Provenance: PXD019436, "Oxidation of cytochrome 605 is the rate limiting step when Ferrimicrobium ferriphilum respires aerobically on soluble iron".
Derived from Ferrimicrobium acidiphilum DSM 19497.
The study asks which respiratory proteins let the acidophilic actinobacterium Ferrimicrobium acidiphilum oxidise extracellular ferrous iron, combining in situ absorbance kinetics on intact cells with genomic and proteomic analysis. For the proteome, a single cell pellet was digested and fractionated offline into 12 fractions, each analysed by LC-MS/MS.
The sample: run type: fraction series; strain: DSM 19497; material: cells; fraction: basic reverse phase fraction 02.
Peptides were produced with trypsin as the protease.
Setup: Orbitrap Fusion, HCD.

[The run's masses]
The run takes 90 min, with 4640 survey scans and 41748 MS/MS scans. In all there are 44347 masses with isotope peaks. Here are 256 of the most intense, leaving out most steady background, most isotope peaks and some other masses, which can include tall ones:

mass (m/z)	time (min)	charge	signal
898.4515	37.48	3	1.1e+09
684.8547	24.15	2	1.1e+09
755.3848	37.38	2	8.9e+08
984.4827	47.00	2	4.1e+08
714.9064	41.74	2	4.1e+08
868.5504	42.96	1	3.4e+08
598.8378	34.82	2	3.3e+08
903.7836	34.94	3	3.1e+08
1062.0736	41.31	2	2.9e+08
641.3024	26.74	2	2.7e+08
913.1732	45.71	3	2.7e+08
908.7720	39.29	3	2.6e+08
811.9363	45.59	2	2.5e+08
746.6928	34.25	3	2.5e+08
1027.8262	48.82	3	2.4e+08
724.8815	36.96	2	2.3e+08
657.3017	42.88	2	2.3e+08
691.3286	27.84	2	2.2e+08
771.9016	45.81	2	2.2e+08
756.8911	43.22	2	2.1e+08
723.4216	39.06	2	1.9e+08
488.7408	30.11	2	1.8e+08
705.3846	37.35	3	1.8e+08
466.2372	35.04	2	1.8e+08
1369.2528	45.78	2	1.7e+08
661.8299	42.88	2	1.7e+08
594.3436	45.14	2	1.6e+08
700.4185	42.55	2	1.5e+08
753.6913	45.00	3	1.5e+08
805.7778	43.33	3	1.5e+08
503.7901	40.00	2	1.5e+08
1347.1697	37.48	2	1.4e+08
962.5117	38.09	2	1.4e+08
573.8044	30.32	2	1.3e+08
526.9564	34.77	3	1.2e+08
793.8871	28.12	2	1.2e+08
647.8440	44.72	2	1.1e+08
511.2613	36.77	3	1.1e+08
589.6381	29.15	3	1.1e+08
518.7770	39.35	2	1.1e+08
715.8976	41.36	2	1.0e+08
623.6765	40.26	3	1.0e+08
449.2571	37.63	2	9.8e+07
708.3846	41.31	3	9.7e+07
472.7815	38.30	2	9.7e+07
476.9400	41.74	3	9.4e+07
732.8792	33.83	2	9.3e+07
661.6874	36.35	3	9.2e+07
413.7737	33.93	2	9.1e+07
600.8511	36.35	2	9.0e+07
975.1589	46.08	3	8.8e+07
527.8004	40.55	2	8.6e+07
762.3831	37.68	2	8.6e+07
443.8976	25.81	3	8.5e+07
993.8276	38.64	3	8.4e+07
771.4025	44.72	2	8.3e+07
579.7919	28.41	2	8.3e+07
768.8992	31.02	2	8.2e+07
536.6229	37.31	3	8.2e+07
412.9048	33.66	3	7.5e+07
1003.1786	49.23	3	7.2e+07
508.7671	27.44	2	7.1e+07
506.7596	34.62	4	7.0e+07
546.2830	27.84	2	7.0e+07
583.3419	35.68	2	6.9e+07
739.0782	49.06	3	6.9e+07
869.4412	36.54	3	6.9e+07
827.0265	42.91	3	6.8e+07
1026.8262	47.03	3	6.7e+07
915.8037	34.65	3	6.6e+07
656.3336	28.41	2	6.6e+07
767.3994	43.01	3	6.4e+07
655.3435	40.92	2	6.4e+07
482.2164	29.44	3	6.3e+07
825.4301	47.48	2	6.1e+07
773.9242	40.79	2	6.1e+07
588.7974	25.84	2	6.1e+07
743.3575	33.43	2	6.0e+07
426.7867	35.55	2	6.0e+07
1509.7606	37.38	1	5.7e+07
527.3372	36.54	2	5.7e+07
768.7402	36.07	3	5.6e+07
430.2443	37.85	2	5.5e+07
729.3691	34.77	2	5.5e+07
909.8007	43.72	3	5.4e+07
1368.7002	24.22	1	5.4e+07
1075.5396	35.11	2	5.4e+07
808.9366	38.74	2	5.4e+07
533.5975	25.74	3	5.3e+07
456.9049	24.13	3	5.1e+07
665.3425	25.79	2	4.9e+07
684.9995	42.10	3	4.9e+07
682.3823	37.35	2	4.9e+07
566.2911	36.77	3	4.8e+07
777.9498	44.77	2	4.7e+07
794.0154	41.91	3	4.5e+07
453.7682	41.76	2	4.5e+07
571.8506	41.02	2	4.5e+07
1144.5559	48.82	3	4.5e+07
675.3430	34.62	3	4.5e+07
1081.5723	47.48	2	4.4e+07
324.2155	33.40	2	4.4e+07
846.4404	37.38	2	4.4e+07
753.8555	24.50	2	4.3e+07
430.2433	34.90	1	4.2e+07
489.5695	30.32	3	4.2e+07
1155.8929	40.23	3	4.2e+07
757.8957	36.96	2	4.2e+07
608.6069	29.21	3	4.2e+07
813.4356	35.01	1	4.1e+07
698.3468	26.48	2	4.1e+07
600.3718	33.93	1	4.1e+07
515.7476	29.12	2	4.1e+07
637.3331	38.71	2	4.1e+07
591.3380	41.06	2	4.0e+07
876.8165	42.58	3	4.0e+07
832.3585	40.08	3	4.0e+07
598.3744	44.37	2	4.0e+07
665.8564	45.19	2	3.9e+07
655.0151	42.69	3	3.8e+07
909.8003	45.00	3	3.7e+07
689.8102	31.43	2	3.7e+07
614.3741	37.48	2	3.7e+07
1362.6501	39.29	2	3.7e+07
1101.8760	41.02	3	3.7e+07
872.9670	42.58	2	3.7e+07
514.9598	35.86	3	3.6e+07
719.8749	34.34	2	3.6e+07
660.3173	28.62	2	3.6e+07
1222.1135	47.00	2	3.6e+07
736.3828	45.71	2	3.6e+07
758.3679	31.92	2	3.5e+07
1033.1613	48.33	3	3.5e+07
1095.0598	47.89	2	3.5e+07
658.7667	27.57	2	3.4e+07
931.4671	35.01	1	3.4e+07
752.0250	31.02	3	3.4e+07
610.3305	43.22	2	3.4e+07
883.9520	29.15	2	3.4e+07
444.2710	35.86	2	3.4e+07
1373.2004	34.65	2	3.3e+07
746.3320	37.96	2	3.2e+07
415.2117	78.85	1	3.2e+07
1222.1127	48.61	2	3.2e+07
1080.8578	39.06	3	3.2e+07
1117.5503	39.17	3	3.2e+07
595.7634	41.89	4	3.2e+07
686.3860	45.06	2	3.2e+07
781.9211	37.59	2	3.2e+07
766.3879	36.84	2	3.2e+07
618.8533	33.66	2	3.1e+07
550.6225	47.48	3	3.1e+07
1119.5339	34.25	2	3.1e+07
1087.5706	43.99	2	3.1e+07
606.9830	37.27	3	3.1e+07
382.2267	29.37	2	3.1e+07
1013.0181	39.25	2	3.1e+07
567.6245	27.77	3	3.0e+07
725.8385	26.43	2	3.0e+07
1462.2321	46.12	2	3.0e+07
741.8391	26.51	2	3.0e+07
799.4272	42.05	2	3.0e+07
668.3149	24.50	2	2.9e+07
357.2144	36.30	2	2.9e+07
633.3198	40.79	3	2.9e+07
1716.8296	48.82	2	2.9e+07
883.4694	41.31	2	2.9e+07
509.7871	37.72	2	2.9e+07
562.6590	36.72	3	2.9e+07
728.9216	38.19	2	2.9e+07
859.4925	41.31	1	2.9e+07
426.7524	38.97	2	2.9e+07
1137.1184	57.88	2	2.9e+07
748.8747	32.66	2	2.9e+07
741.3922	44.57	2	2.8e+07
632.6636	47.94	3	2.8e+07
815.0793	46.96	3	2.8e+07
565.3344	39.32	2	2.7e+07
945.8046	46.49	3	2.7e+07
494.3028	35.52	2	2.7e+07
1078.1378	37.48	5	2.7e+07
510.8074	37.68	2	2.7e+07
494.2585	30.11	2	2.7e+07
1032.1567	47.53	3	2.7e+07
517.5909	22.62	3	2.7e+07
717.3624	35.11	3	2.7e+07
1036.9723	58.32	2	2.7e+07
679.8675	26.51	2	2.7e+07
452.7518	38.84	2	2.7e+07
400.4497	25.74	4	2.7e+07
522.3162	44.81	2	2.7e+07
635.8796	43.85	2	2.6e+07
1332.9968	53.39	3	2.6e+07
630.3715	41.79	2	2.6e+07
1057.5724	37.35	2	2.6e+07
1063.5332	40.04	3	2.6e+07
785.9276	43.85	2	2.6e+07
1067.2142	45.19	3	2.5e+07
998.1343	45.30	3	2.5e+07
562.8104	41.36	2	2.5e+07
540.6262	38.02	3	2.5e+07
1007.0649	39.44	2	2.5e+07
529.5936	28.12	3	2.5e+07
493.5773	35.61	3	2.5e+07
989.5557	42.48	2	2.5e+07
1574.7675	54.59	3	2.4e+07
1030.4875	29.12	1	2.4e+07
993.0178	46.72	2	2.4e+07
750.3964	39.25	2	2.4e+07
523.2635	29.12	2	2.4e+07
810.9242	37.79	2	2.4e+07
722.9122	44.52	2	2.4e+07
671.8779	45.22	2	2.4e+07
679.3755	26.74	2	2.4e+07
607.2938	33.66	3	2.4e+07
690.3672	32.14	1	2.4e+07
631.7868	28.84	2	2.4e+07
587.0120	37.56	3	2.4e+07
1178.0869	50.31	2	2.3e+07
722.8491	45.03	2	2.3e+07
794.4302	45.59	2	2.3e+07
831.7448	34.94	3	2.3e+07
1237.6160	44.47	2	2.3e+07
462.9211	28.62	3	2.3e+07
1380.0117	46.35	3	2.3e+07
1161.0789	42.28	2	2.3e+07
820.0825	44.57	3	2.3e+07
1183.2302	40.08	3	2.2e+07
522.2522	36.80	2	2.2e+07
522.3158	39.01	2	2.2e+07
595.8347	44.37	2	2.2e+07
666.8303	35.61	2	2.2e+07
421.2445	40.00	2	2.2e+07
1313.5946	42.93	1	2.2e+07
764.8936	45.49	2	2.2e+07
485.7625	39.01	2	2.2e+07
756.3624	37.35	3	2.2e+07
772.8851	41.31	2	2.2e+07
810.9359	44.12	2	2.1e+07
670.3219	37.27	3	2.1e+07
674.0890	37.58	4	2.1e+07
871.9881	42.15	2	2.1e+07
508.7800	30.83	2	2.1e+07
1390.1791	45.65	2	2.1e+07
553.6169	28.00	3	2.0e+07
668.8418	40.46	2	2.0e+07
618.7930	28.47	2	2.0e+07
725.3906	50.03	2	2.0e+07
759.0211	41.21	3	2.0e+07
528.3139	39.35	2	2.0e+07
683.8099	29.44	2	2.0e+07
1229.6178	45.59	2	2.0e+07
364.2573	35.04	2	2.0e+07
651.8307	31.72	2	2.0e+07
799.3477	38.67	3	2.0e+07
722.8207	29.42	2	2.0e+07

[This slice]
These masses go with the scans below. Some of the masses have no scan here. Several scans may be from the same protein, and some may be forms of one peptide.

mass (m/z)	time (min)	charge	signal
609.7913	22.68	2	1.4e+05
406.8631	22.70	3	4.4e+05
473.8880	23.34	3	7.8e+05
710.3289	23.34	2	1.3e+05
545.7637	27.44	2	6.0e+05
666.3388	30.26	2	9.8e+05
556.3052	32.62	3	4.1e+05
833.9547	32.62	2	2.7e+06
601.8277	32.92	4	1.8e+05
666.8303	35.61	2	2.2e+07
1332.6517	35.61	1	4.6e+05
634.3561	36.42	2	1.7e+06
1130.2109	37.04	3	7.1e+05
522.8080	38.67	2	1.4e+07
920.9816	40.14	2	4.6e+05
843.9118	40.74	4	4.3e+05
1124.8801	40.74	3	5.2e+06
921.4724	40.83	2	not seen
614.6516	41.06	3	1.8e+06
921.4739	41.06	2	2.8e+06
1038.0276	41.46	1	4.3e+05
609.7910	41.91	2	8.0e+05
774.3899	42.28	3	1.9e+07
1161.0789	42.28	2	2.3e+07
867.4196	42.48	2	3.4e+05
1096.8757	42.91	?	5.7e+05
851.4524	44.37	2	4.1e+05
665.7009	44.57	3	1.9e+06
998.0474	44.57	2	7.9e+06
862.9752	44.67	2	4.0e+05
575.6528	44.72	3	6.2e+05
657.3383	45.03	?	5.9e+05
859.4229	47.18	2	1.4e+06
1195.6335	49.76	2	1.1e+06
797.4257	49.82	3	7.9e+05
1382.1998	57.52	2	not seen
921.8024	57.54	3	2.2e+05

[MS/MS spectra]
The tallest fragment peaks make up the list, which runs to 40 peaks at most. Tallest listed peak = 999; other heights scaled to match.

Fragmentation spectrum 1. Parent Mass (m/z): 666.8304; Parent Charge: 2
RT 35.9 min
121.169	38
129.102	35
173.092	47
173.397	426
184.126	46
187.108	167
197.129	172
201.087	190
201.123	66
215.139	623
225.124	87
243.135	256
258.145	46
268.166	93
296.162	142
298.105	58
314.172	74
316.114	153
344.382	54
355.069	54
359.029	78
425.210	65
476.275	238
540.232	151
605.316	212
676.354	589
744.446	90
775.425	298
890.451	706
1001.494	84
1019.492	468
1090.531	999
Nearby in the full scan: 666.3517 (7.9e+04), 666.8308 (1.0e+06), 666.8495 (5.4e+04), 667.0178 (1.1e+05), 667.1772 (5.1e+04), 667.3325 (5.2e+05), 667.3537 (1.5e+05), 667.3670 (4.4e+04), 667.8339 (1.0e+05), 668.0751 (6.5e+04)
Call: ELAEN[Deamidated]VAESLEK
Estimated probability: 99%
Peaks accounted for:
- 129.102: y1-H2O
- 173.092: internal-AE-CO
- 201.087: internal-AE
- 201.123: internal-SL
- 215.139: a2
- 225.124: b2-H2O
- 243.135: b2
- 258.145: y2-H2O
- 296.162: b3-H2O
- 298.105: internal-AEN[Deamidated]-H2O
- 314.172: b3
- 316.114: internal-AEN[Deamidated]
- 425.210: b4-H2O
- 476.275: y4
- 540.232: b5-H2O
- 605.316: y5
- 676.354: y6
- 775.425: y7
- 890.451: y8
- 1019.492: y9
- 1090.531: y10

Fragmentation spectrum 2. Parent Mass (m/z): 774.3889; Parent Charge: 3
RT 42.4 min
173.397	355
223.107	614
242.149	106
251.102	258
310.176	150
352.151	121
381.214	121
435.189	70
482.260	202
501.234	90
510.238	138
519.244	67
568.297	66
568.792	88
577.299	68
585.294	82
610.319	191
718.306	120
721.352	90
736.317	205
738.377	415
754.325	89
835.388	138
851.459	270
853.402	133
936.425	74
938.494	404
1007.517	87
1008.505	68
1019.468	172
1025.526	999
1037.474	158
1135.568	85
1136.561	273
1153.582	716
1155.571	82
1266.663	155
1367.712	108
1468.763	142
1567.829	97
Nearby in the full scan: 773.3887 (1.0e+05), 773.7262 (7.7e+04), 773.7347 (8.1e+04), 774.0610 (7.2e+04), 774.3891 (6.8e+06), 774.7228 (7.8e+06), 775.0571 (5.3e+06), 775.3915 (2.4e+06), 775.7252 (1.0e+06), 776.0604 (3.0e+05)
Call: SYTTDSVVTTLQSSLQQTAYK
Estimated probability: 99%
Peaks accounted for:
- 223.107: a2
- 242.149: internal-LQ
- 251.102: b2
- 310.176: y2
- 352.151: b3
- 381.214: y3
- 435.189: b4-H2O
- 482.260: y4
- 568.297: y10-H2O(2+)
- 577.299: y10(2+)
- 610.319: y5
- 721.352: y6-NH3
- 736.317: b7-H2O
- 738.377: y6
- 754.325: b7
- 835.388: b8-H2O
- 851.459: y7
- 853.402: b8
- 936.425: b9-H2O
- 938.494: y8
- 1007.517: y9-H2O
- 1008.505: y9-NH3
- 1025.526: y9
- 1037.474: b10-H2O
- 1135.568: y10-H2O
- 1136.561: y10-NH3
- 1153.582: y10
- 1266.663: y11
- 1367.712: y12
- 1468.763: y13
- 1567.829: y14

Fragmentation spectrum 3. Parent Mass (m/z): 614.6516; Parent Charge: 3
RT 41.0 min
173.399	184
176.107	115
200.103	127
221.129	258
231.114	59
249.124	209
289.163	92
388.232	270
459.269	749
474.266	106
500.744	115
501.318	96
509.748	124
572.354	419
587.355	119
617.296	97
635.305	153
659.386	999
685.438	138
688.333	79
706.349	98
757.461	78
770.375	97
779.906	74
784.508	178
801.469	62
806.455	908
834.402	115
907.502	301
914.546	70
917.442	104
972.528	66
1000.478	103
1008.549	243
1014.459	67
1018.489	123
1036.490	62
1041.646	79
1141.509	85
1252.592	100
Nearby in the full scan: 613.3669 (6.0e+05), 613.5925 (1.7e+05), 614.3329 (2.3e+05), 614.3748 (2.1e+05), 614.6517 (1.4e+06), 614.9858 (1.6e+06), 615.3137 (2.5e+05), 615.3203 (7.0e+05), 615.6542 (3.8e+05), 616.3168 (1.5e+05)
Call: FTSQ[Deamidated]GLAQTTFSIAVNR
Estimated probability: 95%
Peaks accounted for:
- 200.103: internal-AQ
- 221.129: a2
- 231.114: b2-H2O
- 249.124: b2
- 289.163: y2
- 388.232: y3
- 459.269: y4
- 572.354: y5
- 617.296: b6-H2O
- 635.305: b6
- 659.386: y6
- 688.333: b7-H2O
- 706.349: b7
- 806.455: y7
- 834.402: b8
- 907.502: y8
- 917.442: b9-H2O
- 1008.549: y9
- 1018.489: b10-H2O
- 1036.490: b10
- 1252.592: b12-H2O

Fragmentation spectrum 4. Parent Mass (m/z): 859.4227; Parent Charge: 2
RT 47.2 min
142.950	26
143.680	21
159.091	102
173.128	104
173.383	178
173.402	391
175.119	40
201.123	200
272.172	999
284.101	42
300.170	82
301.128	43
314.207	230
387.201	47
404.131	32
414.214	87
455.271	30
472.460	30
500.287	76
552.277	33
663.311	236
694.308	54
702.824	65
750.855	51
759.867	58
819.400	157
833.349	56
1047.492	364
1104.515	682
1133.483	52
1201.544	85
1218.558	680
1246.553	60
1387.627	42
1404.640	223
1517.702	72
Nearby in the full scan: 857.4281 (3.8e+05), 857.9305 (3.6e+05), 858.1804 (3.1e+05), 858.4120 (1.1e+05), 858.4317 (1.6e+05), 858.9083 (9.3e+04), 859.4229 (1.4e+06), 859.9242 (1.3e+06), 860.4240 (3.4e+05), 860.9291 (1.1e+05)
Call: SILWNGPMGVFEDPR
Estimated probability: 99%
Peaks accounted for:
- 159.091: Imm-W
- 173.128: a2
- 175.119: y1
- 201.123: b2
- 272.172: y2
- 300.170: internal-LW
- 301.128: internal-WN
- 314.207: b3
- 387.201: y3
- 414.214: internal-LWN
- 500.287: b4
- 663.311: y5
- 694.308: y12-NH3(2+)
- 702.824: y12(2+)
- 750.855: y13-NH3(2+)
- 819.400: y7
- 1047.492: y9
- 1104.515: y10
- 1218.558: y11
- 1404.640: y12

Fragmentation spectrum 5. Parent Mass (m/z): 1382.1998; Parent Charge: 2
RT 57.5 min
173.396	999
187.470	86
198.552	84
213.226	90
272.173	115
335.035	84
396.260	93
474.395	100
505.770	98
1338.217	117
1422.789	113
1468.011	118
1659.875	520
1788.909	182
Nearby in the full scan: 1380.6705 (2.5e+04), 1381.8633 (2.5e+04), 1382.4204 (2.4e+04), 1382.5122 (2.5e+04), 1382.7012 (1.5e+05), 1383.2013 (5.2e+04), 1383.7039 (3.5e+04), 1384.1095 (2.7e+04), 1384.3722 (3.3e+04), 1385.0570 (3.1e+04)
Call: SSVTAGVMELEPLTEGEYWLSLVPR
Estimated probability: 60%
Close rivals: anything else (confidence 40%)
Peaks accounted for:
- 272.173: y2
- 1659.875: y14
- 1788.909: y15

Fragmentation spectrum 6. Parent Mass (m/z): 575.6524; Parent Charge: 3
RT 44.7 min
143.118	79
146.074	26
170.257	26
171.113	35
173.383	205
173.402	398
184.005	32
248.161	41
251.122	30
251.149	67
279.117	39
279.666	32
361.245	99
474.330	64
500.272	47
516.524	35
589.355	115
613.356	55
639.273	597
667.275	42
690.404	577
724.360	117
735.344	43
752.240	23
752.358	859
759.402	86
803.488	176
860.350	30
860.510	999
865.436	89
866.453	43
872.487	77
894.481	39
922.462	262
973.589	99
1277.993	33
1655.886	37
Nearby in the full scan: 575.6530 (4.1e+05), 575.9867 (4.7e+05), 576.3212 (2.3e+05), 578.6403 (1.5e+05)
Call: IHDASDILGITDILTK
Estimated probability: 99%
Peaks accounted for:
- 143.118: internal-LG-CO
- 171.113: internal-LG
- 248.161: y2
- 251.149: b2
- 361.245: y3
- 474.330: y4
- 589.355: y5
- 639.273: b6
- 690.404: y6
- 724.360: a7
- 752.358: b7
- 803.488: y7
- 860.510: y8
- 865.436: b8
- 922.462: b9
- 973.589: y9

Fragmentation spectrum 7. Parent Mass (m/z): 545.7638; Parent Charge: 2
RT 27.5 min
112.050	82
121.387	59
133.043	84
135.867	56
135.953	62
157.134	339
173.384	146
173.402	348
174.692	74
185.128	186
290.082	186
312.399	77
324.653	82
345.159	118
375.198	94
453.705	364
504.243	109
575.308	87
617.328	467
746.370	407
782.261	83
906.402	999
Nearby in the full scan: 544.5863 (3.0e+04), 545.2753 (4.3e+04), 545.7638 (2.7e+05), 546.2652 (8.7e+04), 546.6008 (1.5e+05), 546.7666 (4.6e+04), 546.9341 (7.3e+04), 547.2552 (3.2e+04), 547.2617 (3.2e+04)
Call: ALC[Carbamidomethyl]ELEAQ[Deamidated]R
Estimated probability: 95%
Peaks accounted for:
- 133.043: Imm-C(cam)
- 157.134: a2
- 185.128: b2
- 290.082: internal-C[Carbamidomethyl]E
- 345.159: b3
- 375.198: y3
- 453.705: y7(2+)
- 504.243: y4
- 617.328: y5
- 746.370: y6
- 906.402: y7

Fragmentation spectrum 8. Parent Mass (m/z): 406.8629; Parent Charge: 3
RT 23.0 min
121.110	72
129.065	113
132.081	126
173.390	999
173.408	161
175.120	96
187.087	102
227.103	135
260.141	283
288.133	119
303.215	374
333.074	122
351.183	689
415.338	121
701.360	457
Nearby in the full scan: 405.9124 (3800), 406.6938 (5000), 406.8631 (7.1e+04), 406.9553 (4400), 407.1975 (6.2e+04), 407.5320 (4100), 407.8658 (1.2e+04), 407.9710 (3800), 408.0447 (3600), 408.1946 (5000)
Call: TWETPEGDKR
Estimated probability: 90%
Peaks accounted for:
- 175.120: y1
- 227.103: internal-PE
- 260.141: a2
- 288.133: b2
- 303.215: y2
- 351.183: y6(2+)
- 701.360: y6

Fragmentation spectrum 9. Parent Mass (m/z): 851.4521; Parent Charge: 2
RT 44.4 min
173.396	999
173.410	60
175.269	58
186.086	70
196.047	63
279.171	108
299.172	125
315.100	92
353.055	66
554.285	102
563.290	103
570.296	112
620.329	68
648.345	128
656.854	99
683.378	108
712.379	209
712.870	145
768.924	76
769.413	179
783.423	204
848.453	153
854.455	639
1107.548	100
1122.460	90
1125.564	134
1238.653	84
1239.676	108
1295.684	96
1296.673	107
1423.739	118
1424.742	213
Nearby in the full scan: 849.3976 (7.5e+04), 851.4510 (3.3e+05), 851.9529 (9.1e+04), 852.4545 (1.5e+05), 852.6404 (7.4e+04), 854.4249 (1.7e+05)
Call: YLQGHIAAPSSLGQLF
Estimated probability: 99%
Peaks accounted for:
- 186.086: internal-QG
- 279.171: y2
- 299.172: internal-LQG
- 554.285: b11-H2O(2+)
- 563.290: b11(2+)
- 648.345: b13(2+)
- 712.379: b6
- 768.924: b15(2+)
- 783.423: b7
- 848.453: y8
- 854.455: b8
- 1107.548: b11-H2O
- 1125.564: b11
- 1238.653: b12
- 1295.684: b13
- 1423.739: b14

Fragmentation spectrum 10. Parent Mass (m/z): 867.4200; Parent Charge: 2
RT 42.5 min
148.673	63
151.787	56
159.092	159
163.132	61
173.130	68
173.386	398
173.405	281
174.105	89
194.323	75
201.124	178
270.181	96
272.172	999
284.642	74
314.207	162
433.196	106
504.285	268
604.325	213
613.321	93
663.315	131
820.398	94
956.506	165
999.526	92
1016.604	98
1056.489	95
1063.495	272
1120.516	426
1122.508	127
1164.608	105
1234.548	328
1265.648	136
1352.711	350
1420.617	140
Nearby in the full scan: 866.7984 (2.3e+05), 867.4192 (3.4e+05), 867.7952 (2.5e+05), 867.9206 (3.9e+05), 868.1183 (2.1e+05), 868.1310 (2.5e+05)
Relative to scan 4, this peptide measures about 15.99 Da heavier. Recurring here: that scan's b2, b3, y2 and y5. Moved by the same mass: scan 4's y9 to 1063.495, y10 to 1120.516, y11 to 1234.548, y12 to 1420.617.
Call: SILWNGPM[Oxidation]GVFEDPR
Estimated probability: 99%
Peaks accounted for:
- 159.092: Imm-W
- 173.130: a2
- 201.124: b2
- 272.172: y2
- 314.207: b3
- 663.315: y5
- 1063.495: y9
- 1120.516: y10
- 1234.548: y11
- 1420.617: y12

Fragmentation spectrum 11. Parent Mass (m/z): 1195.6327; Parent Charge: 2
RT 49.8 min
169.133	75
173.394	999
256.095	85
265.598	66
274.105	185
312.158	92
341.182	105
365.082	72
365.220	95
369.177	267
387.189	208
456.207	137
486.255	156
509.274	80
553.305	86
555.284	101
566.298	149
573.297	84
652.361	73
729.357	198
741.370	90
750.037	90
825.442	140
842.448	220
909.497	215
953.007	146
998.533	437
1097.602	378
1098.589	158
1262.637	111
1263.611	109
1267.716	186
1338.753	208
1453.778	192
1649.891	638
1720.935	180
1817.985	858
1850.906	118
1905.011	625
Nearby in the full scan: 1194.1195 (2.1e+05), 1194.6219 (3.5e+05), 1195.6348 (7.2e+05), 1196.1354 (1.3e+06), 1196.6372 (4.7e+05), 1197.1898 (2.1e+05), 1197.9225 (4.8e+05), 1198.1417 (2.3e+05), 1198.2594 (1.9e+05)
Call: DGTLVSPAPVN[Deamidated]AAVVGVIYGGSFAK
Estimated probability: 99%
Peaks accounted for:
- 256.095: b3-H2O
- 274.105: b3
- 312.158: internal-PVN[Deamidated]
- 365.220: y3
- 369.177: b4-H2O
- 387.189: b4
- 486.255: b5
- 509.274: y5
- 555.284: b6-H2O
- 566.298: y6
- 573.297: b6
- 729.357: y7
- 741.370: b8
- 825.442: y17(2+)
- 842.448: y8
- 909.497: y19(2+)
- 953.007: y20(2+)
- 998.533: y10
- 1097.602: y11
- 1267.716: y13
- 1338.753: y14
- 1453.778: y15
- 1649.891: y17
- 1720.935: y18
- 1817.985: y19
- 1905.011: y20

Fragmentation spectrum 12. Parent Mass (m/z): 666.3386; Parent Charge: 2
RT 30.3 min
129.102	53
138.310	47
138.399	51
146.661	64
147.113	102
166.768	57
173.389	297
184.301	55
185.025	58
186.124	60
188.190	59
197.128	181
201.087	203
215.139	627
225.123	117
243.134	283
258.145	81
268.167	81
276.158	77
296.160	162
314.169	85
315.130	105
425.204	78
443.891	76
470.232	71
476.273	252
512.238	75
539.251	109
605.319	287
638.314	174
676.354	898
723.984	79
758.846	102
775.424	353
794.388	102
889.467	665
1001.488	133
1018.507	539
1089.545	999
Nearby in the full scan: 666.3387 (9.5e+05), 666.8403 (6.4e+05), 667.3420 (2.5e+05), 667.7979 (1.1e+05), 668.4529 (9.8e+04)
Against scan 1, the neutral mass is about 0.98 Da lighter. The peaks in common include scan 1's b2, b3, y4, y5, y6 and y7. Moved by the same mass: that scan's y8 to 889.467, y9 to 1018.507, y10 to 1089.545.
Call: ELAENVAESLEK
Estimated probability: 99%
Peaks accounted for:
- 129.102: y1-H2O
- 147.113: y1
- 201.087: internal-AE
- 215.139: a2
- 225.123: b2-H2O
- 243.134: b2
- 258.145: y2-H2O
- 276.158: y2
- 296.160: b3-H2O
- 314.169: b3
- 315.130: internal-AEN
- 425.204: b4-H2O
- 476.273: y4
- 539.251: b5-H2O
- 605.319: y5
- 638.314: b6-H2O
- 676.354: y6
- 775.424: y7
- 889.467: y8
- 1001.488: y9-NH3
- 1018.507: y9
- 1089.545: y10

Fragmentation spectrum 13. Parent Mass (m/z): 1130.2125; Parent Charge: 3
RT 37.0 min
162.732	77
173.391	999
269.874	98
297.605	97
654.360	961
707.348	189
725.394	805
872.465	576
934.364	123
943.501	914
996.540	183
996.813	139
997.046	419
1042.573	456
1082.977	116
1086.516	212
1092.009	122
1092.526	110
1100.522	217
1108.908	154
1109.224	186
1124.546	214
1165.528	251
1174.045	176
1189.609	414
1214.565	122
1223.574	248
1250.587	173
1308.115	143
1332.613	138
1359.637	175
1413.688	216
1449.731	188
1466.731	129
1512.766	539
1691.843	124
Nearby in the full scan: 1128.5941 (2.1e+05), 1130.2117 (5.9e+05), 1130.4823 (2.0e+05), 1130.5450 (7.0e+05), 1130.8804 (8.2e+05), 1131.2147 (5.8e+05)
Call: TGTAQTTLTSHSNIVGQSDNWM[Oxidation]VAFAPAQNPK
Estimated probability: 90%
Peaks accounted for:
- 654.360: y6
- 707.348: b14(2+)
- 725.394: y7
- 872.465: y8
- 943.501: y9
- 1042.573: y10
- 1092.009: b21-NH3(2+)
- 1100.522: b21(2+)
- 1124.546: precursor-NH3(3+)
- 1165.528: b22-NH3(2+)
- 1174.045: b22(2+)
- 1189.609: y11
- 1214.565: b23-H2O(2+)
- 1223.574: b23(2+)
- 1250.587: b24-NH3(2+)
- 1308.115: y24(2+)
- 1332.613: b25(2+)
- 1359.637: b26-NH3(2+)
- 1413.688: b14
- 1512.766: b15

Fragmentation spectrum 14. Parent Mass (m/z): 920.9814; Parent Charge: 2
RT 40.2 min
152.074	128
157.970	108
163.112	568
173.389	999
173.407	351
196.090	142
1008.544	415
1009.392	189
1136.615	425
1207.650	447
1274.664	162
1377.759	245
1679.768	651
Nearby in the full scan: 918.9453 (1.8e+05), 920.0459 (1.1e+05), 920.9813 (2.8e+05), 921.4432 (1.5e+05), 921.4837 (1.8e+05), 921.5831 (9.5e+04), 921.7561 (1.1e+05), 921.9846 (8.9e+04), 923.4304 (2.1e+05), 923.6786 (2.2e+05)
Call: FTSQGLAQTTFSIAVNR
Estimated probability: 90%
Peaks accounted for:
- 1008.544: y9
- 1136.615: y10
- 1207.650: y11
- 1377.759: y13

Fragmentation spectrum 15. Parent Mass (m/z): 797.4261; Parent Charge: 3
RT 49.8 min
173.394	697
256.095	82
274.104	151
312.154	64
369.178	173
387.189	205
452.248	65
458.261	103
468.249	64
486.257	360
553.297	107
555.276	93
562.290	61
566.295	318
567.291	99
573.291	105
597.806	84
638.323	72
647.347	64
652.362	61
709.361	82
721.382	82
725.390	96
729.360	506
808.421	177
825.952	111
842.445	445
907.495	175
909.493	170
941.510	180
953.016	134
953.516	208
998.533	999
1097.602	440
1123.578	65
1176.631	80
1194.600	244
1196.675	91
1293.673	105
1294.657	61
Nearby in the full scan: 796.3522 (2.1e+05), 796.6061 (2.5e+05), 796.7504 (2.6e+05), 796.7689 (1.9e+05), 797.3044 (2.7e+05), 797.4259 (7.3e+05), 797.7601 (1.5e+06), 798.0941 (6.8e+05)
Same neutral mass as scan 11, in a different charge state and at about the same time. The peaks in common include that scan's b6, y6, y7, y8, y10, y11, y19(2+) and y20(2+).
Call: DGTLVSPAPVN[Deamidated]AAVVGVIYGGSFAK
Estimated probability: 90%
Peaks accounted for:
- 256.095: b3-H2O
- 274.104: b3
- 312.154: internal-PVN[Deamidated]
- 369.178: b4-H2O
- 387.189: b4
- 452.248: y4
- 458.261: a5
- 468.249: b5-H2O
- 486.257: b5
- 553.297: internal-PVN[Deamidated]AAV
- 555.276: b6-H2O
- 566.295: y6
- 573.291: b6
- 729.360: y7
- 842.445: y8
- 909.493: y19(2+)
- 941.510: y9
- 953.016: y20(2+)
- 953.516: y20(2+)+i
- 998.533: y10
- 1097.602: y11
- 1123.578: b12
- 1194.600: b13
- 1196.675: y12
- 1293.673: b14

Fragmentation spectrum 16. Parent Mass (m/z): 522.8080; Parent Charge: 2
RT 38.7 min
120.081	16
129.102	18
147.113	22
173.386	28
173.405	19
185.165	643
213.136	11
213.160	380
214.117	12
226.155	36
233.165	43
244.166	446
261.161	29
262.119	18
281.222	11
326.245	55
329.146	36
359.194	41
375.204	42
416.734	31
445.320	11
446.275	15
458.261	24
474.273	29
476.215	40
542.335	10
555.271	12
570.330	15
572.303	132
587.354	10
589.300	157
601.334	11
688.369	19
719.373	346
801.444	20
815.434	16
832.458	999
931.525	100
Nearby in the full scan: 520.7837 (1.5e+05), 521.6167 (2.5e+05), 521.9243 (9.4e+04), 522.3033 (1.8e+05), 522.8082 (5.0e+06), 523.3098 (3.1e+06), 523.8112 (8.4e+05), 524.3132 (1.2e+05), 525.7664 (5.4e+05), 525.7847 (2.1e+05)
Call: LVLFNVDPK
Estimated probability: 99%
Peaks accounted for:
- 120.081: Imm-F
- 129.102: y1-H2O
- 147.113: y1
- 185.165: a2
- 213.160: b2
- 214.117: internal-NV
- 226.155: y2-H2O
- 233.165: internal-LF-CO
- 244.166: y2
- 261.161: internal-LF
- 262.119: internal-FN
- 326.245: b3
- 329.146: internal-NVD
- 359.194: y3
- 375.204: internal-LFN
- 416.734: y7(2+)
- 458.261: y4
- 474.273: internal-VLFN
- 476.215: internal-FNVD
- 570.330: b5-NH3
- 572.303: y5
- 587.354: b5
- 719.373: y6
- 801.444: b7
- 815.434: y7-NH3
- 832.458: y7
- 931.525: y8

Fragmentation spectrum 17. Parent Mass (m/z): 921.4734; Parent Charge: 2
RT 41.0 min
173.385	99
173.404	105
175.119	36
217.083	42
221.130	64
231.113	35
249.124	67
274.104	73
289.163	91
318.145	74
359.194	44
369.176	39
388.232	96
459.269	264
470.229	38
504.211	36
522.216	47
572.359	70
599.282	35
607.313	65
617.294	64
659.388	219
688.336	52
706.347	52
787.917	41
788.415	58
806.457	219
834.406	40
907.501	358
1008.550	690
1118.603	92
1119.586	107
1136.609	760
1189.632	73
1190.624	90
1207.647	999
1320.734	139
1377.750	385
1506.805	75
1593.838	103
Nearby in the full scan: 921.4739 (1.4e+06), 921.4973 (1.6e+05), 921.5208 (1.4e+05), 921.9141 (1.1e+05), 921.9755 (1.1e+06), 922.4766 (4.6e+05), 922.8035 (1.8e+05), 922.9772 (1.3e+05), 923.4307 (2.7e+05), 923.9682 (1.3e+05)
The same neutral mass as scan 3, at another charge and at about the same time. Shared peaks include scan 3's y2, y3, y4, y5, y6, y7, y8 and y9.
Call: FTSQ[Deamidated]GLAQTTFSIAVNR
Estimated probability: 99%
Peaks accounted for:
- 175.119: y1
- 217.083: internal-SQ[Deamidated]
- 221.130: a2
- 231.113: b2-H2O
- 249.124: b2
- 274.104: internal-SQ[Deamidated]G
- 289.163: y2
- 318.145: b3-H2O
- 388.232: y3
- 459.269: y4
- 504.211: b5-H2O
- 522.216: b5
- 572.359: y5
- 617.294: b6-H2O
- 659.388: y6
- 688.336: b7-H2O
- 706.347: b7
- 788.415: y15-H2O(2+)
- 806.457: y7
- 834.406: b8
- 907.501: y8
- 1008.550: y9
- 1118.603: y10-H2O
- 1119.586: y10-NH3
- 1136.609: y10
- 1189.632: y11-H2O
- 1190.624: y11-NH3
- 1207.647: y11
- 1320.734: y12
- 1377.750: y13
- 1506.805: y14
- 1593.838: y15

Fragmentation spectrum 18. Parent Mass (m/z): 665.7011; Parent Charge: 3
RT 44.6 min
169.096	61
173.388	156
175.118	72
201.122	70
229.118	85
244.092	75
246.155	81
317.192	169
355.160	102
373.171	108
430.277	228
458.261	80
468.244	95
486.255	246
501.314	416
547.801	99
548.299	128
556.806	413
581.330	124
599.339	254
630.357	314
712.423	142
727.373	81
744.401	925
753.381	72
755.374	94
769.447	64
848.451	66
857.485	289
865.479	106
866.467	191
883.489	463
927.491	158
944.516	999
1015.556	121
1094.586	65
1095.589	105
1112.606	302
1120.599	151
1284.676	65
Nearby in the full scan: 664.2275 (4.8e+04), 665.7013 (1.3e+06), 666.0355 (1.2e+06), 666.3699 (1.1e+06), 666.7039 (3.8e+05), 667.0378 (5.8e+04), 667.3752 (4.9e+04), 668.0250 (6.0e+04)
Call: IDGSLLLGNPASINEALAAR
Estimated probability: 99%
Peaks accounted for:
- 169.096: internal-PA
- 175.118: y1
- 201.122: a2
- 229.118: b2
- 244.092: internal-NE
- 246.155: y2
- 317.192: y3
- 355.160: b4-H2O
- 373.171: b4
- 430.277: y4
- 458.261: a5
- 468.244: b5-H2O
- 486.255: b5
- 501.314: y5
- 547.801: y11-H2O(2+)
- 548.299: y11-H2O(2+)+i
- 556.806: y11(2+)
- 581.330: b6-H2O
- 599.339: b6
- 630.357: y6
- 712.423: b7
- 727.373: y7-NH3
- 744.401: y7
- 769.447: b8
- 857.485: y8
- 865.479: b9-H2O
- 866.467: b9-NH3
- 883.489: b9
- 927.491: y9-NH3
- 944.516: y9
- 1015.556: y10
- 1094.586: y11-H2O
- 1095.589: y11-NH3
- 1112.606: y11
- 1120.599: b12-H2O

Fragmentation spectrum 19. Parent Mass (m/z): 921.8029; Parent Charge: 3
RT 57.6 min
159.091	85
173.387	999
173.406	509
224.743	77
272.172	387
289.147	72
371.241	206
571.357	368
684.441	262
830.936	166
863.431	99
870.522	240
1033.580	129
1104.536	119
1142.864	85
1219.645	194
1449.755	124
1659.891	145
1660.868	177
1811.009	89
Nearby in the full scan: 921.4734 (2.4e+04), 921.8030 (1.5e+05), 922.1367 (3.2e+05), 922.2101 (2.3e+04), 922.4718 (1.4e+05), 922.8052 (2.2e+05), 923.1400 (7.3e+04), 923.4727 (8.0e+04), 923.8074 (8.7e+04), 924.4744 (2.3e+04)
Call: SSVTAGVMELEPLTEGEYWLSLVPR
Estimated probability: 90%
Peaks accounted for:
- 159.091: Imm-W
- 272.172: y2
- 371.241: y3
- 571.357: y5
- 684.441: y6
- 870.522: y7
- 1033.580: y8
- 1104.536: b11
- 1219.645: y10
- 1449.755: y12
- 1659.891: y14

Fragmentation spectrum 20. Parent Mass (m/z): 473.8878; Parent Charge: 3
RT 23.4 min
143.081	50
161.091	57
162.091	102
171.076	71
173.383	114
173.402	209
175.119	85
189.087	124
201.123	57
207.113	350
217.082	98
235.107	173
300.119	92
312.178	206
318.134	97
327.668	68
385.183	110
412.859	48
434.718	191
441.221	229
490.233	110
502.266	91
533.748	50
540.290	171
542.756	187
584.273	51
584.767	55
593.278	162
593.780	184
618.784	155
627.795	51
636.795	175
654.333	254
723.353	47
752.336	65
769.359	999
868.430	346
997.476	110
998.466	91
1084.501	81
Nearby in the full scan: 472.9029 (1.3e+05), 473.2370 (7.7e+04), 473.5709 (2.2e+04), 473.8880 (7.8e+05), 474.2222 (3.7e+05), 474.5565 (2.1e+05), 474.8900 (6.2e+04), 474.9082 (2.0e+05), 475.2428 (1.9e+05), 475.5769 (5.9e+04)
Call: FSTSEVN[Deamidated]NVEHR
Estimated probability: 99%
Peaks accounted for:
- 161.091: internal-ST-CO
- 171.076: internal-ST-H2O
- 175.119: y1
- 189.087: internal-ST
- 207.113: a2
- 217.082: internal-SE
- 235.107: b2
- 312.178: y2
- 327.668: y5(2+)
- 385.183: y6(2+)
- 434.718: y7(2+)
- 441.221: y3
- 490.233: y8-H2O(2+)
- 533.748: y9-H2O(2+)
- 540.290: y4
- 542.756: y9(2+)
- 584.273: y10-H2O(2+)
- 584.767: y10-NH3(2+)
- 593.278: y10(2+)
- 593.780: y10(2+)+i
- 627.795: y11-H2O(2+)
- 636.795: y11(2+)
- 654.333: y5
- 752.336: y6-NH3
- 769.359: y6
- 868.430: y7
- 997.476: y8
- 1084.501: y9

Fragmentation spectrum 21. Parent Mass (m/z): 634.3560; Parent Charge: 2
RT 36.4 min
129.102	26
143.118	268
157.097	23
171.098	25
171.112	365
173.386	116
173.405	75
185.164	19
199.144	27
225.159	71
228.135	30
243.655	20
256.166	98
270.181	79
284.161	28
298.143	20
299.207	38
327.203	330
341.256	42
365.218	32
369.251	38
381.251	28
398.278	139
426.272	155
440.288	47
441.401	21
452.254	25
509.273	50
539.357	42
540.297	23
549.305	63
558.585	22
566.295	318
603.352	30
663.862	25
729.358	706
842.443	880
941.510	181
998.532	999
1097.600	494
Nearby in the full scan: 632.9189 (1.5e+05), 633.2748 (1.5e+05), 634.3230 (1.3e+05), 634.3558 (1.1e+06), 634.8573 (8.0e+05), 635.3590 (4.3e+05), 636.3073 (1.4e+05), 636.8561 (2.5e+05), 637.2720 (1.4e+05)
Compared with scan 11, this peptide measures about 1122.55 Da lighter. Recurring here: that scan's y3, y5, y6, y7, y8, y10 and y11.
Call: AVVGVIYGGSFAK
Estimated probability: 99%
Peaks accounted for:
- 129.102: y1-H2O
- 143.118: a2
- 157.097: internal-VG
- 171.112: b2
- 199.144: internal-VV
- 256.166: internal-VVG
- 270.181: b3
- 299.207: a4
- 327.203: b4
- 365.218: y3
- 369.251: internal-VGVI
- 398.278: a5
- 426.272: b5
- 452.254: y4
- 509.273: y5
- 539.357: b6
- 540.297: y11-H2O(2+)
- 549.305: y11(2+)
- 566.295: y6
- 729.358: y7
- 842.443: y8
- 941.510: y9
- 998.532: y10
- 1097.600: y11

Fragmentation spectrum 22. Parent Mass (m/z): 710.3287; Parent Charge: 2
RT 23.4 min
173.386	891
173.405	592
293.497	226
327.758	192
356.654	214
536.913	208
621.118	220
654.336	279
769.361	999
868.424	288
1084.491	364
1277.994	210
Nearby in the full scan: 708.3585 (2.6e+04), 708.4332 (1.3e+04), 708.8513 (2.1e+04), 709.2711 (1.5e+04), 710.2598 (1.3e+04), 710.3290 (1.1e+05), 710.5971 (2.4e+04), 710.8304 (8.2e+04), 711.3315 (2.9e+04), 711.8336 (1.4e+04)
Same neutral mass as scan 20, in a different charge state and at about the same time. The peaks in common include that scan's y5, y6, y7 and y9.
Call: FSTSEVN[Deamidated]NVEHR
Estimated probability: 85%
Close rivals: anything else (confidence 15%)
Peaks accounted for:
- 654.336: y5
- 769.361: y6
- 868.424: y7
- 1084.491: y9

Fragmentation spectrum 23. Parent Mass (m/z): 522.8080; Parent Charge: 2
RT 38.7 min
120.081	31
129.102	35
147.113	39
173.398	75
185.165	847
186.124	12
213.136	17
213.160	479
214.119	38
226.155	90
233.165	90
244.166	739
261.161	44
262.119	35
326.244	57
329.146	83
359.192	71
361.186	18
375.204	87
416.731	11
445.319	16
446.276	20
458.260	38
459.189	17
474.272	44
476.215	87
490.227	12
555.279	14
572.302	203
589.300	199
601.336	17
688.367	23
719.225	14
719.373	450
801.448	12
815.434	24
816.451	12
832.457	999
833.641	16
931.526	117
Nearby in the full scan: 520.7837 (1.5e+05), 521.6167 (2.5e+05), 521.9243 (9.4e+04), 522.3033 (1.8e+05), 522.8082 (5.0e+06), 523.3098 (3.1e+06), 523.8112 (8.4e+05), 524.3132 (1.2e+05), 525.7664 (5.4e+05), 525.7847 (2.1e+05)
Same precursor as scan 16 and at about the same time. Recurring here: scan 16's y2, y3, y4, y5, y6, y7, y7(2+) and y8.
Call: LVLFNVDPK
Estimated probability: 99%
Peaks accounted for:
- 120.081: Imm-F
- 129.102: y1-H2O
- 147.113: y1
- 185.165: a2
- 186.124: internal-NV-CO
- 213.160: b2
- 214.119: internal-NV
- 226.155: y2-H2O
- 233.165: internal-LF-CO
- 244.166: y2
- 261.161: internal-LF
- 262.119: internal-FN
- 326.244: b3
- 329.146: internal-NVD
- 359.192: y3
- 361.186: internal-FNV
- 375.204: internal-LFN
- 416.731: y7(2+)
- 458.260: y4
- 474.272: internal-VLFN
- 476.215: internal-FNVD
- 555.279: y5-NH3
- 572.302: y5
- 719.373: y6
- 801.448: b7
- 815.434: y7-NH3
- 832.457: y7
- 931.526: y8

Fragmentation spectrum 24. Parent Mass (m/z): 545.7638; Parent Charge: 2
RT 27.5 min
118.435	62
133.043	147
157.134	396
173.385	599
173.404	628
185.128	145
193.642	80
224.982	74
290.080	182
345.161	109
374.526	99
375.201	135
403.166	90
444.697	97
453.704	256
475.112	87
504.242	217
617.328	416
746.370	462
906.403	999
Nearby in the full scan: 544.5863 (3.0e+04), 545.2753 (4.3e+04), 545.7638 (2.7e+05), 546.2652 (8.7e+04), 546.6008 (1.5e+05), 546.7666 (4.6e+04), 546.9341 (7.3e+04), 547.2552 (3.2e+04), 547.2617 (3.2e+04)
Same precursor as scan 7 and at about the same time. The peaks in common include that scan's b2, b3, y3, y4, y5, y6, y7 and y7(2+).
Call: ALC[Carbamidomethyl]ELEAQ[Deamidated]R
Estimated probability: 95%
Peaks accounted for:
- 133.043: Imm-C(cam)
- 157.134: a2
- 185.128: b2
- 290.080: internal-C[Carbamidomethyl]E
- 345.161: b3
- 375.201: y3
- 403.166: internal-LC[Carbamidomethyl]E
- 444.697: y7-H2O(2+)
- 453.704: y7(2+)
- 504.242: y4
- 617.328: y5
- 746.370: y6
- 906.403: y7

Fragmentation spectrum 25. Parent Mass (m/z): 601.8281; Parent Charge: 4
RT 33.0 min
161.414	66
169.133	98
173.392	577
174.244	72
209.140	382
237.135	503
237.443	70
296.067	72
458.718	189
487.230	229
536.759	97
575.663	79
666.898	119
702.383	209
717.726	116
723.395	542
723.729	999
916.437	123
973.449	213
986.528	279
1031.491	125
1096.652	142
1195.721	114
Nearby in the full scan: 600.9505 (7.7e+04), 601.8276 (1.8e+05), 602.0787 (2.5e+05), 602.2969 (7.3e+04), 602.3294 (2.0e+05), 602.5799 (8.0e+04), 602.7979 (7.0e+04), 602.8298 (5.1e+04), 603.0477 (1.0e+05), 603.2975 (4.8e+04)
Call: HVPVAIVRPTYVVGPYDHTQR
Estimated probability: 90%
Peaks accounted for:
- 209.140: a2
- 237.135: b2
- 458.718: y7(2+)
- 487.230: y8(2+)
- 536.759: y9(2+)
- 666.898: b12(2+)
- 723.395: y19(3+)
- 723.729: y19(3+)+i
- 916.437: y7
- 973.449: y8
- 986.528: y17(2+)

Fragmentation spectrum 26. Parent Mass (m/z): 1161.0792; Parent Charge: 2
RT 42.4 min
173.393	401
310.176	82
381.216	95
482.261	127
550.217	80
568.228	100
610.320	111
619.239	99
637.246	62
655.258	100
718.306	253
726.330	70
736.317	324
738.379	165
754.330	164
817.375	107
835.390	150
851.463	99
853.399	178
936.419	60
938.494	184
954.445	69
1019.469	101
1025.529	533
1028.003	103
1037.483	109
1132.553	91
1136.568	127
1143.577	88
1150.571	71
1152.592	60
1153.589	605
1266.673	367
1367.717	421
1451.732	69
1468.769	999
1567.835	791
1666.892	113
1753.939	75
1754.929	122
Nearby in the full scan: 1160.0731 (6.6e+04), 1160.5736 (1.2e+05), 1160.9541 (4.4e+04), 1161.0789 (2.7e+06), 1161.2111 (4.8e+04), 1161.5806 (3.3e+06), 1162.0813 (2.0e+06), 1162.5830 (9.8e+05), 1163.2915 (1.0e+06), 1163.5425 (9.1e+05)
The same neutral mass as scan 2, at another charge and at about the same time. Shared peaks include that scan's y7, y8, y9, y10, y11, y12, y13 and y14.
Call: SYTTDSVVTTLQSSLQQTAYK
Estimated probability: 99%
Peaks accounted for:
- 310.176: y2
- 381.216: y3
- 482.261: y4
- 550.217: b5-H2O
- 568.228: b5
- 610.320: y5
- 637.246: b6-H2O
- 655.258: b6
- 726.330: a7
- 736.317: b7-H2O
- 738.379: y6
- 754.330: b7
- 835.390: b8-H2O
- 851.463: y7
- 853.399: b8
- 938.494: y8
- 954.445: b9
- 1025.529: y9
- 1037.483: b10-H2O
- 1136.568: y10-NH3
- 1150.571: b11-H2O
- 1153.589: y10
- 1266.673: y11
- 1367.717: y12
- 1451.732: y13-NH3
- 1468.769: y13
- 1567.835: y14
- 1666.892: y15
- 1753.939: y16
- 1754.929: y16+i

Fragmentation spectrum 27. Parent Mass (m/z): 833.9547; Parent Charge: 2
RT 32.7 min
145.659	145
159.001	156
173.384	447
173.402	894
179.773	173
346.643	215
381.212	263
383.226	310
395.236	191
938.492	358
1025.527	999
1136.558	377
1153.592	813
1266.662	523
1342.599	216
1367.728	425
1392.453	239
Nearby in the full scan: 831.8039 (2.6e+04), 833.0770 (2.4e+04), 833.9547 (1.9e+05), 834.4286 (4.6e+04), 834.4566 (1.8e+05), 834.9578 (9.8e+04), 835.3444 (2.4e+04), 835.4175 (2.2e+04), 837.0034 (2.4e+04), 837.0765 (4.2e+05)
Relative to scan 26, the neutral mass is about 654.25 Da lighter. The peaks in common include that scan's y3, y8, y9, y10, y11 and y12.
Call: VVTTLQSSLQQTAYK
Estimated probability: 90%
Peaks accounted for:
- 381.212: y3
- 383.226: b4-H2O
- 938.492: y8
- 1025.527: y9
- 1136.558: y10-NH3
- 1153.592: y10
- 1266.662: y11
- 1367.728: y12

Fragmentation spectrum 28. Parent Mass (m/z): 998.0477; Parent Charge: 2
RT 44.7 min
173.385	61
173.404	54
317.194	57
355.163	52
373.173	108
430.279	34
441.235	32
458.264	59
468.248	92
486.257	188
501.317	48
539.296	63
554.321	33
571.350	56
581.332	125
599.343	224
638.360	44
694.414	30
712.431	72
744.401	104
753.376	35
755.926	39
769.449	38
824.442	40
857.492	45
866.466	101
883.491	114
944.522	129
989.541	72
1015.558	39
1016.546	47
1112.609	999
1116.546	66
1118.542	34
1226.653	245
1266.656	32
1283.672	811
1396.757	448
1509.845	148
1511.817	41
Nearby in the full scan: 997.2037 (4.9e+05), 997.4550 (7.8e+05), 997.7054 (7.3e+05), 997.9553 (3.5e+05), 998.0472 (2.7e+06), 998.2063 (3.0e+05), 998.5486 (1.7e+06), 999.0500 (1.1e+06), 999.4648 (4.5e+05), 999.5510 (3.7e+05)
Same neutral mass as scan 18, in a different charge state and at about the same time. The peaks in common include scan 18's y3, y4, y5, y7, y8, y9, y10 and y11.
Call: IDGSLLLGNPASINEALAAR
Estimated probability: 99%
Peaks accounted for:
- 317.194: y3
- 355.163: b4-H2O
- 373.173: b4
- 430.279: y4
- 458.264: a5
- 468.248: b5-H2O
- 486.257: b5
- 501.317: y5
- 571.350: a6
- 581.332: b6-H2O
- 599.343: b6
- 694.414: b7-H2O
- 712.431: b7
- 744.401: y7
- 769.449: b8
- 857.492: y8
- 866.466: b9-NH3
- 883.491: b9
- 944.522: y9
- 989.541: precursor-NH3(2+)
- 1015.558: y10
- 1112.609: y11
- 1226.653: y12
- 1266.656: y13-NH3
- 1283.672: y13
- 1396.757: y14
- 1509.845: y15

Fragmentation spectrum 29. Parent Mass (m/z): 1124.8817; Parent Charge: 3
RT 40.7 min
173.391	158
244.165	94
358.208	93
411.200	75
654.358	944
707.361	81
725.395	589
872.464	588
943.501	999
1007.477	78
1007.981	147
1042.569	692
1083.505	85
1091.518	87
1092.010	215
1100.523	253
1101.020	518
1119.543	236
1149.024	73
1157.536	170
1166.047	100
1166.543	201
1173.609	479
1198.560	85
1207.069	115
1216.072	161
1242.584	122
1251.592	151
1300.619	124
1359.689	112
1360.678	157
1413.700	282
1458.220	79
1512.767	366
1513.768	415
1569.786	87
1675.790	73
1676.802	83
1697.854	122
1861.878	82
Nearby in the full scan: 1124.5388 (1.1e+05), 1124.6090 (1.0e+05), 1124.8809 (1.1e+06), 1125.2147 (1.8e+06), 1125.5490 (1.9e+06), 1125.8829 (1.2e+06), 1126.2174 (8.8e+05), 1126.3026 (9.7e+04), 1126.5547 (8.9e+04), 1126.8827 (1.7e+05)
Against scan 13, the neutral mass is about 15.99 Da lighter. The peaks in common include scan 13's b14, b15, b21(2+), y6, y7, y8, y9 and y10. Shifted by that mass, divided by the ion's charge: that scan's b22(2+) to 1166.047, y11 to 1173.609.
Call: TGTAQTTLTSHSNIVGQSDNWMVAFAPAQNPK
Estimated probability: 90%
Peaks accounted for:
- 244.165: y2
- 358.208: y3
- 411.200: internal-PAQN
- 654.358: y6
- 725.395: y7
- 872.464: y8
- 943.501: y9
- 1007.477: b20(2+)
- 1007.981: b20(2+)+i
- 1042.569: y10
- 1091.518: b21-H2O(2+)
- 1092.010: b21-NH3(2+)
- 1100.523: b21(2+)
- 1101.020: b21(2+)+i
- 1157.536: b22-NH3(2+)
- 1166.047: b22(2+)
- 1166.543: b22(2+)+i
- 1173.609: y11
- 1207.069: b23-NH3(2+)
- 1242.584: b24-NH3(2+)
- 1300.619: b13
- 1359.689: y12
- 1413.700: b14
- 1512.767: b15
- 1513.768: b15+i
- 1569.786: b16
- 1675.790: y15
- 1676.802: y15+i
- 1697.854: b17

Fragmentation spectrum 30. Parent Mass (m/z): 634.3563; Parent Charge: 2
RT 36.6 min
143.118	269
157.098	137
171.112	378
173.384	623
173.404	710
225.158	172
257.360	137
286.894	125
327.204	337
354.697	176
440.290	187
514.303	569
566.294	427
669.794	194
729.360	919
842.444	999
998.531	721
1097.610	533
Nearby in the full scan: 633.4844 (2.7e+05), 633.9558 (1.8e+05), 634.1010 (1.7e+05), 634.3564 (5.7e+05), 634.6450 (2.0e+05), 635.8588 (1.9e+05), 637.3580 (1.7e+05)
Same precursor as scan 21 and at about the same time. Shared peaks include that scan's b2, b4, y6, y7, y8, y10 and y11.
Call: AVVGVIYGGSFAK
Estimated probability: 99%
Peaks accounted for:
- 143.118: a2
- 157.098: internal-VG
- 171.112: b2
- 327.204: b4
- 566.294: y6
- 729.360: y7
- 842.444: y8
- 998.531: y10
- 1097.610: y11

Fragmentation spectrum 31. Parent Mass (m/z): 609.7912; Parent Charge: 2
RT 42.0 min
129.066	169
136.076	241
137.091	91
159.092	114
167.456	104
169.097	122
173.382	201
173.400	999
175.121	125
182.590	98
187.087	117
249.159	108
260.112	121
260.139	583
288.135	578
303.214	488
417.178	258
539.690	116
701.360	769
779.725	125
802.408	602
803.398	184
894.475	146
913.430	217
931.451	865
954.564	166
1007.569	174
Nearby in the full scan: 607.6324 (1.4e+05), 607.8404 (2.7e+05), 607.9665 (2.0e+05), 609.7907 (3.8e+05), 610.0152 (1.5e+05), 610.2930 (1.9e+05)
The same neutral mass as scan 8, at another charge, but 19 min later. The peaks in common include scan 8's b2, y1, y2 and y6.
Call: TWETPEGDKR
Estimated probability: 99%
Peaks accounted for:
- 159.092: Imm-W
- 175.121: y1
- 260.139: a2
- 288.135: b2
- 303.214: y2
- 417.178: b3
- 701.360: y6
- 802.408: y7
- 931.451: y8

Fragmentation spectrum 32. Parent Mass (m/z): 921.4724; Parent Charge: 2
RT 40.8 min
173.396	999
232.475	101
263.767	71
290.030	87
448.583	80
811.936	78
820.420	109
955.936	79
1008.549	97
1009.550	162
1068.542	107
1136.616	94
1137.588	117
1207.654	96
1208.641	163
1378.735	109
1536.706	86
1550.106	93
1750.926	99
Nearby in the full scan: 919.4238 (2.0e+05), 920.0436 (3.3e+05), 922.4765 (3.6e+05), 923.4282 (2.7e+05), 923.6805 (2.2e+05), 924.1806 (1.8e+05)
Against scan 14, the neutral mass is about 0.98 Da heavier. Recurring here: that scan's y9. Shifted by that mass: scan 14's y10 to 1137.588, y11 to 1208.641, y13 to 1378.735.
Call: FTSQGLAQ[Deamidated]TTFSIAVNR
Estimated probability: 85%
Close rivals: anything else (confidence 15%)
Peaks accounted for:
- 1008.549: y9
- 1137.588: y10
- 1208.641: y11
- 1378.735: y13

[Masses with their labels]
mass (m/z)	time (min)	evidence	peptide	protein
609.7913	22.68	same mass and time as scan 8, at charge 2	TWETPEGDKR	ssb
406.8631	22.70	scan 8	TWETPEGDKR	ssb
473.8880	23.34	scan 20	FSTSEVN[Deamidated]NVEHR	nqo3
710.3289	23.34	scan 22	FSTSEVN[Deamidated]NVEHR	nqo3
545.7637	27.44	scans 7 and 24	ALC[Carbamidomethyl]ELEAQ[Deamidated]R	NAD dependent epimerase/dehydratase family protein (A0A0D8FSM1)
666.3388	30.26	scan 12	ELAENVAESLEK	ssb
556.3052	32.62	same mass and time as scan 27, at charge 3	VVTTLQSSLQQTAYK	pbpA
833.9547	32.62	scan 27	VVTTLQSSLQQTAYK	pbpA
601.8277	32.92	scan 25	HVPVAIVRPTYVVGPYDHTQR	NAD dependent epimerase/dehydratase family protein (A0A0D8FSM1)
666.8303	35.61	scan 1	ELAEN[Deamidated]VAESLEK	ssb
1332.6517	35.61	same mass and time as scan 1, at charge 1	ELAEN[Deamidated]VAESLEK	ssb
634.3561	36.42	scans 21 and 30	AVVGVIYGGSFAK	NMT1/THI5 like protein (A0A0D8FTJ8)
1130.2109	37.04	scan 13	TGTAQTTLTSHSNIVGQSDNWM[Oxidation]VAFAPAQNPK	pbpA
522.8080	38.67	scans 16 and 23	LVLFNVDPK	nqo3
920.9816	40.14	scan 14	FTSQGLAQTTFSIAVNR	ssb
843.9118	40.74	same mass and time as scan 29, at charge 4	TGTAQTTLTSHSNIVGQSDNWMVAFAPAQNPK	pbpA
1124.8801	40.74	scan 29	TGTAQTTLTSHSNIVGQSDNWMVAFAPAQNPK	pbpA
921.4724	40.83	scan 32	FTSQGLAQ[Deamidated]TTFSIAVNR	ssb
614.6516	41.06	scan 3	FTSQ[Deamidated]GLAQTTFSIAVNR	ssb
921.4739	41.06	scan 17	FTSQ[Deamidated]GLAQTTFSIAVNR	ssb
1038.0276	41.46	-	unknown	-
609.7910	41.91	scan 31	TWETPEGDKR	ssb
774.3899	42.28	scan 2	SYTTDSVVTTLQSSLQQTAYK	pbpA
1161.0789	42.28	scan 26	SYTTDSVVTTLQSSLQQTAYK	pbpA
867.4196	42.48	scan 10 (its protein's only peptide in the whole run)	SILWNGPM[Oxidation]GVFEDPR	pgk (rests on one peptide)
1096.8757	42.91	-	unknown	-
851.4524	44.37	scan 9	YLQGHIAAPSSLGQLF	pbpA
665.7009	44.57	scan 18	IDGSLLLGNPASINEALAAR	nqo3
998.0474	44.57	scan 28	IDGSLLLGNPASINEALAAR	nqo3
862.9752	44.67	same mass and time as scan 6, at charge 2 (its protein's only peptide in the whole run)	IHDASDILGITDILTK	sugC2 (rests on one peptide)
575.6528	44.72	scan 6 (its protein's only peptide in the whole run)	IHDASDILGITDILTK	sugC2 (rests on one peptide)
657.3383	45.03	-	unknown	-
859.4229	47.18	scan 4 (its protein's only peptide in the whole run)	SILWNGPMGVFEDPR	pgk (rests on one peptide)
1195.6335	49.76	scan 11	DGTLVSPAPVN[Deamidated]AAVVGVIYGGSFAK	NMT1/THI5 like protein (A0A0D8FTJ8)
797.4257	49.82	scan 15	DGTLVSPAPVN[Deamidated]AAVVGVIYGGSFAK	NMT1/THI5 like protein (A0A0D8FTJ8)
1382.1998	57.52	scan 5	SSVTAGVMELEPLTEGEYWLSLVPR (uncertain)	nqo3, if the peptide is right
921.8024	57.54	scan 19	SSVTAGVMELEPLTEGEYWLSLVPR	nqo3

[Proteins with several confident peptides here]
- Scans 1, 3, 8, 12, 14, 17, 31 and 32: 3 peptides of Single-stranded DNA-binding protein (ssb, A0A0D8FW67). These scans cover residues 21-37, 61-72 and 86-95 of its 156 residues.
- Scans 2, 9, 13, 26, 27 and 29: 4 peptides of Penicillin-binding protein A (pbpA, A0A0D8FUB7). These scans cover residues 108-123, 126-146 and 420-451 of its 490 residues.
- Scans 7, 24 and 25: 2 peptides of NAD dependent epimerase/dehydratase family protein (FEAC_21240, A0A0D8FSM1). These scans cover residues 134-142 and 146-166 of its 333 residues.
- Scans 11, 15, 21 and 30: 2 peptides of NMT1/THI5 like protein (FEAC_16880, A0A0D8FTJ8). These scans cover residues 219-243 of its 341 residues.
- Scans 16, 18, 19, 20, 22, 23 and 28: 4 peptides of NADH-quinone oxidoreductase (nqo3, A0A0D8FYQ4). These scans cover residues 269-280, 357-376, 378-386 and 723-747 of its 838 residues. Scan 5 may belong here too.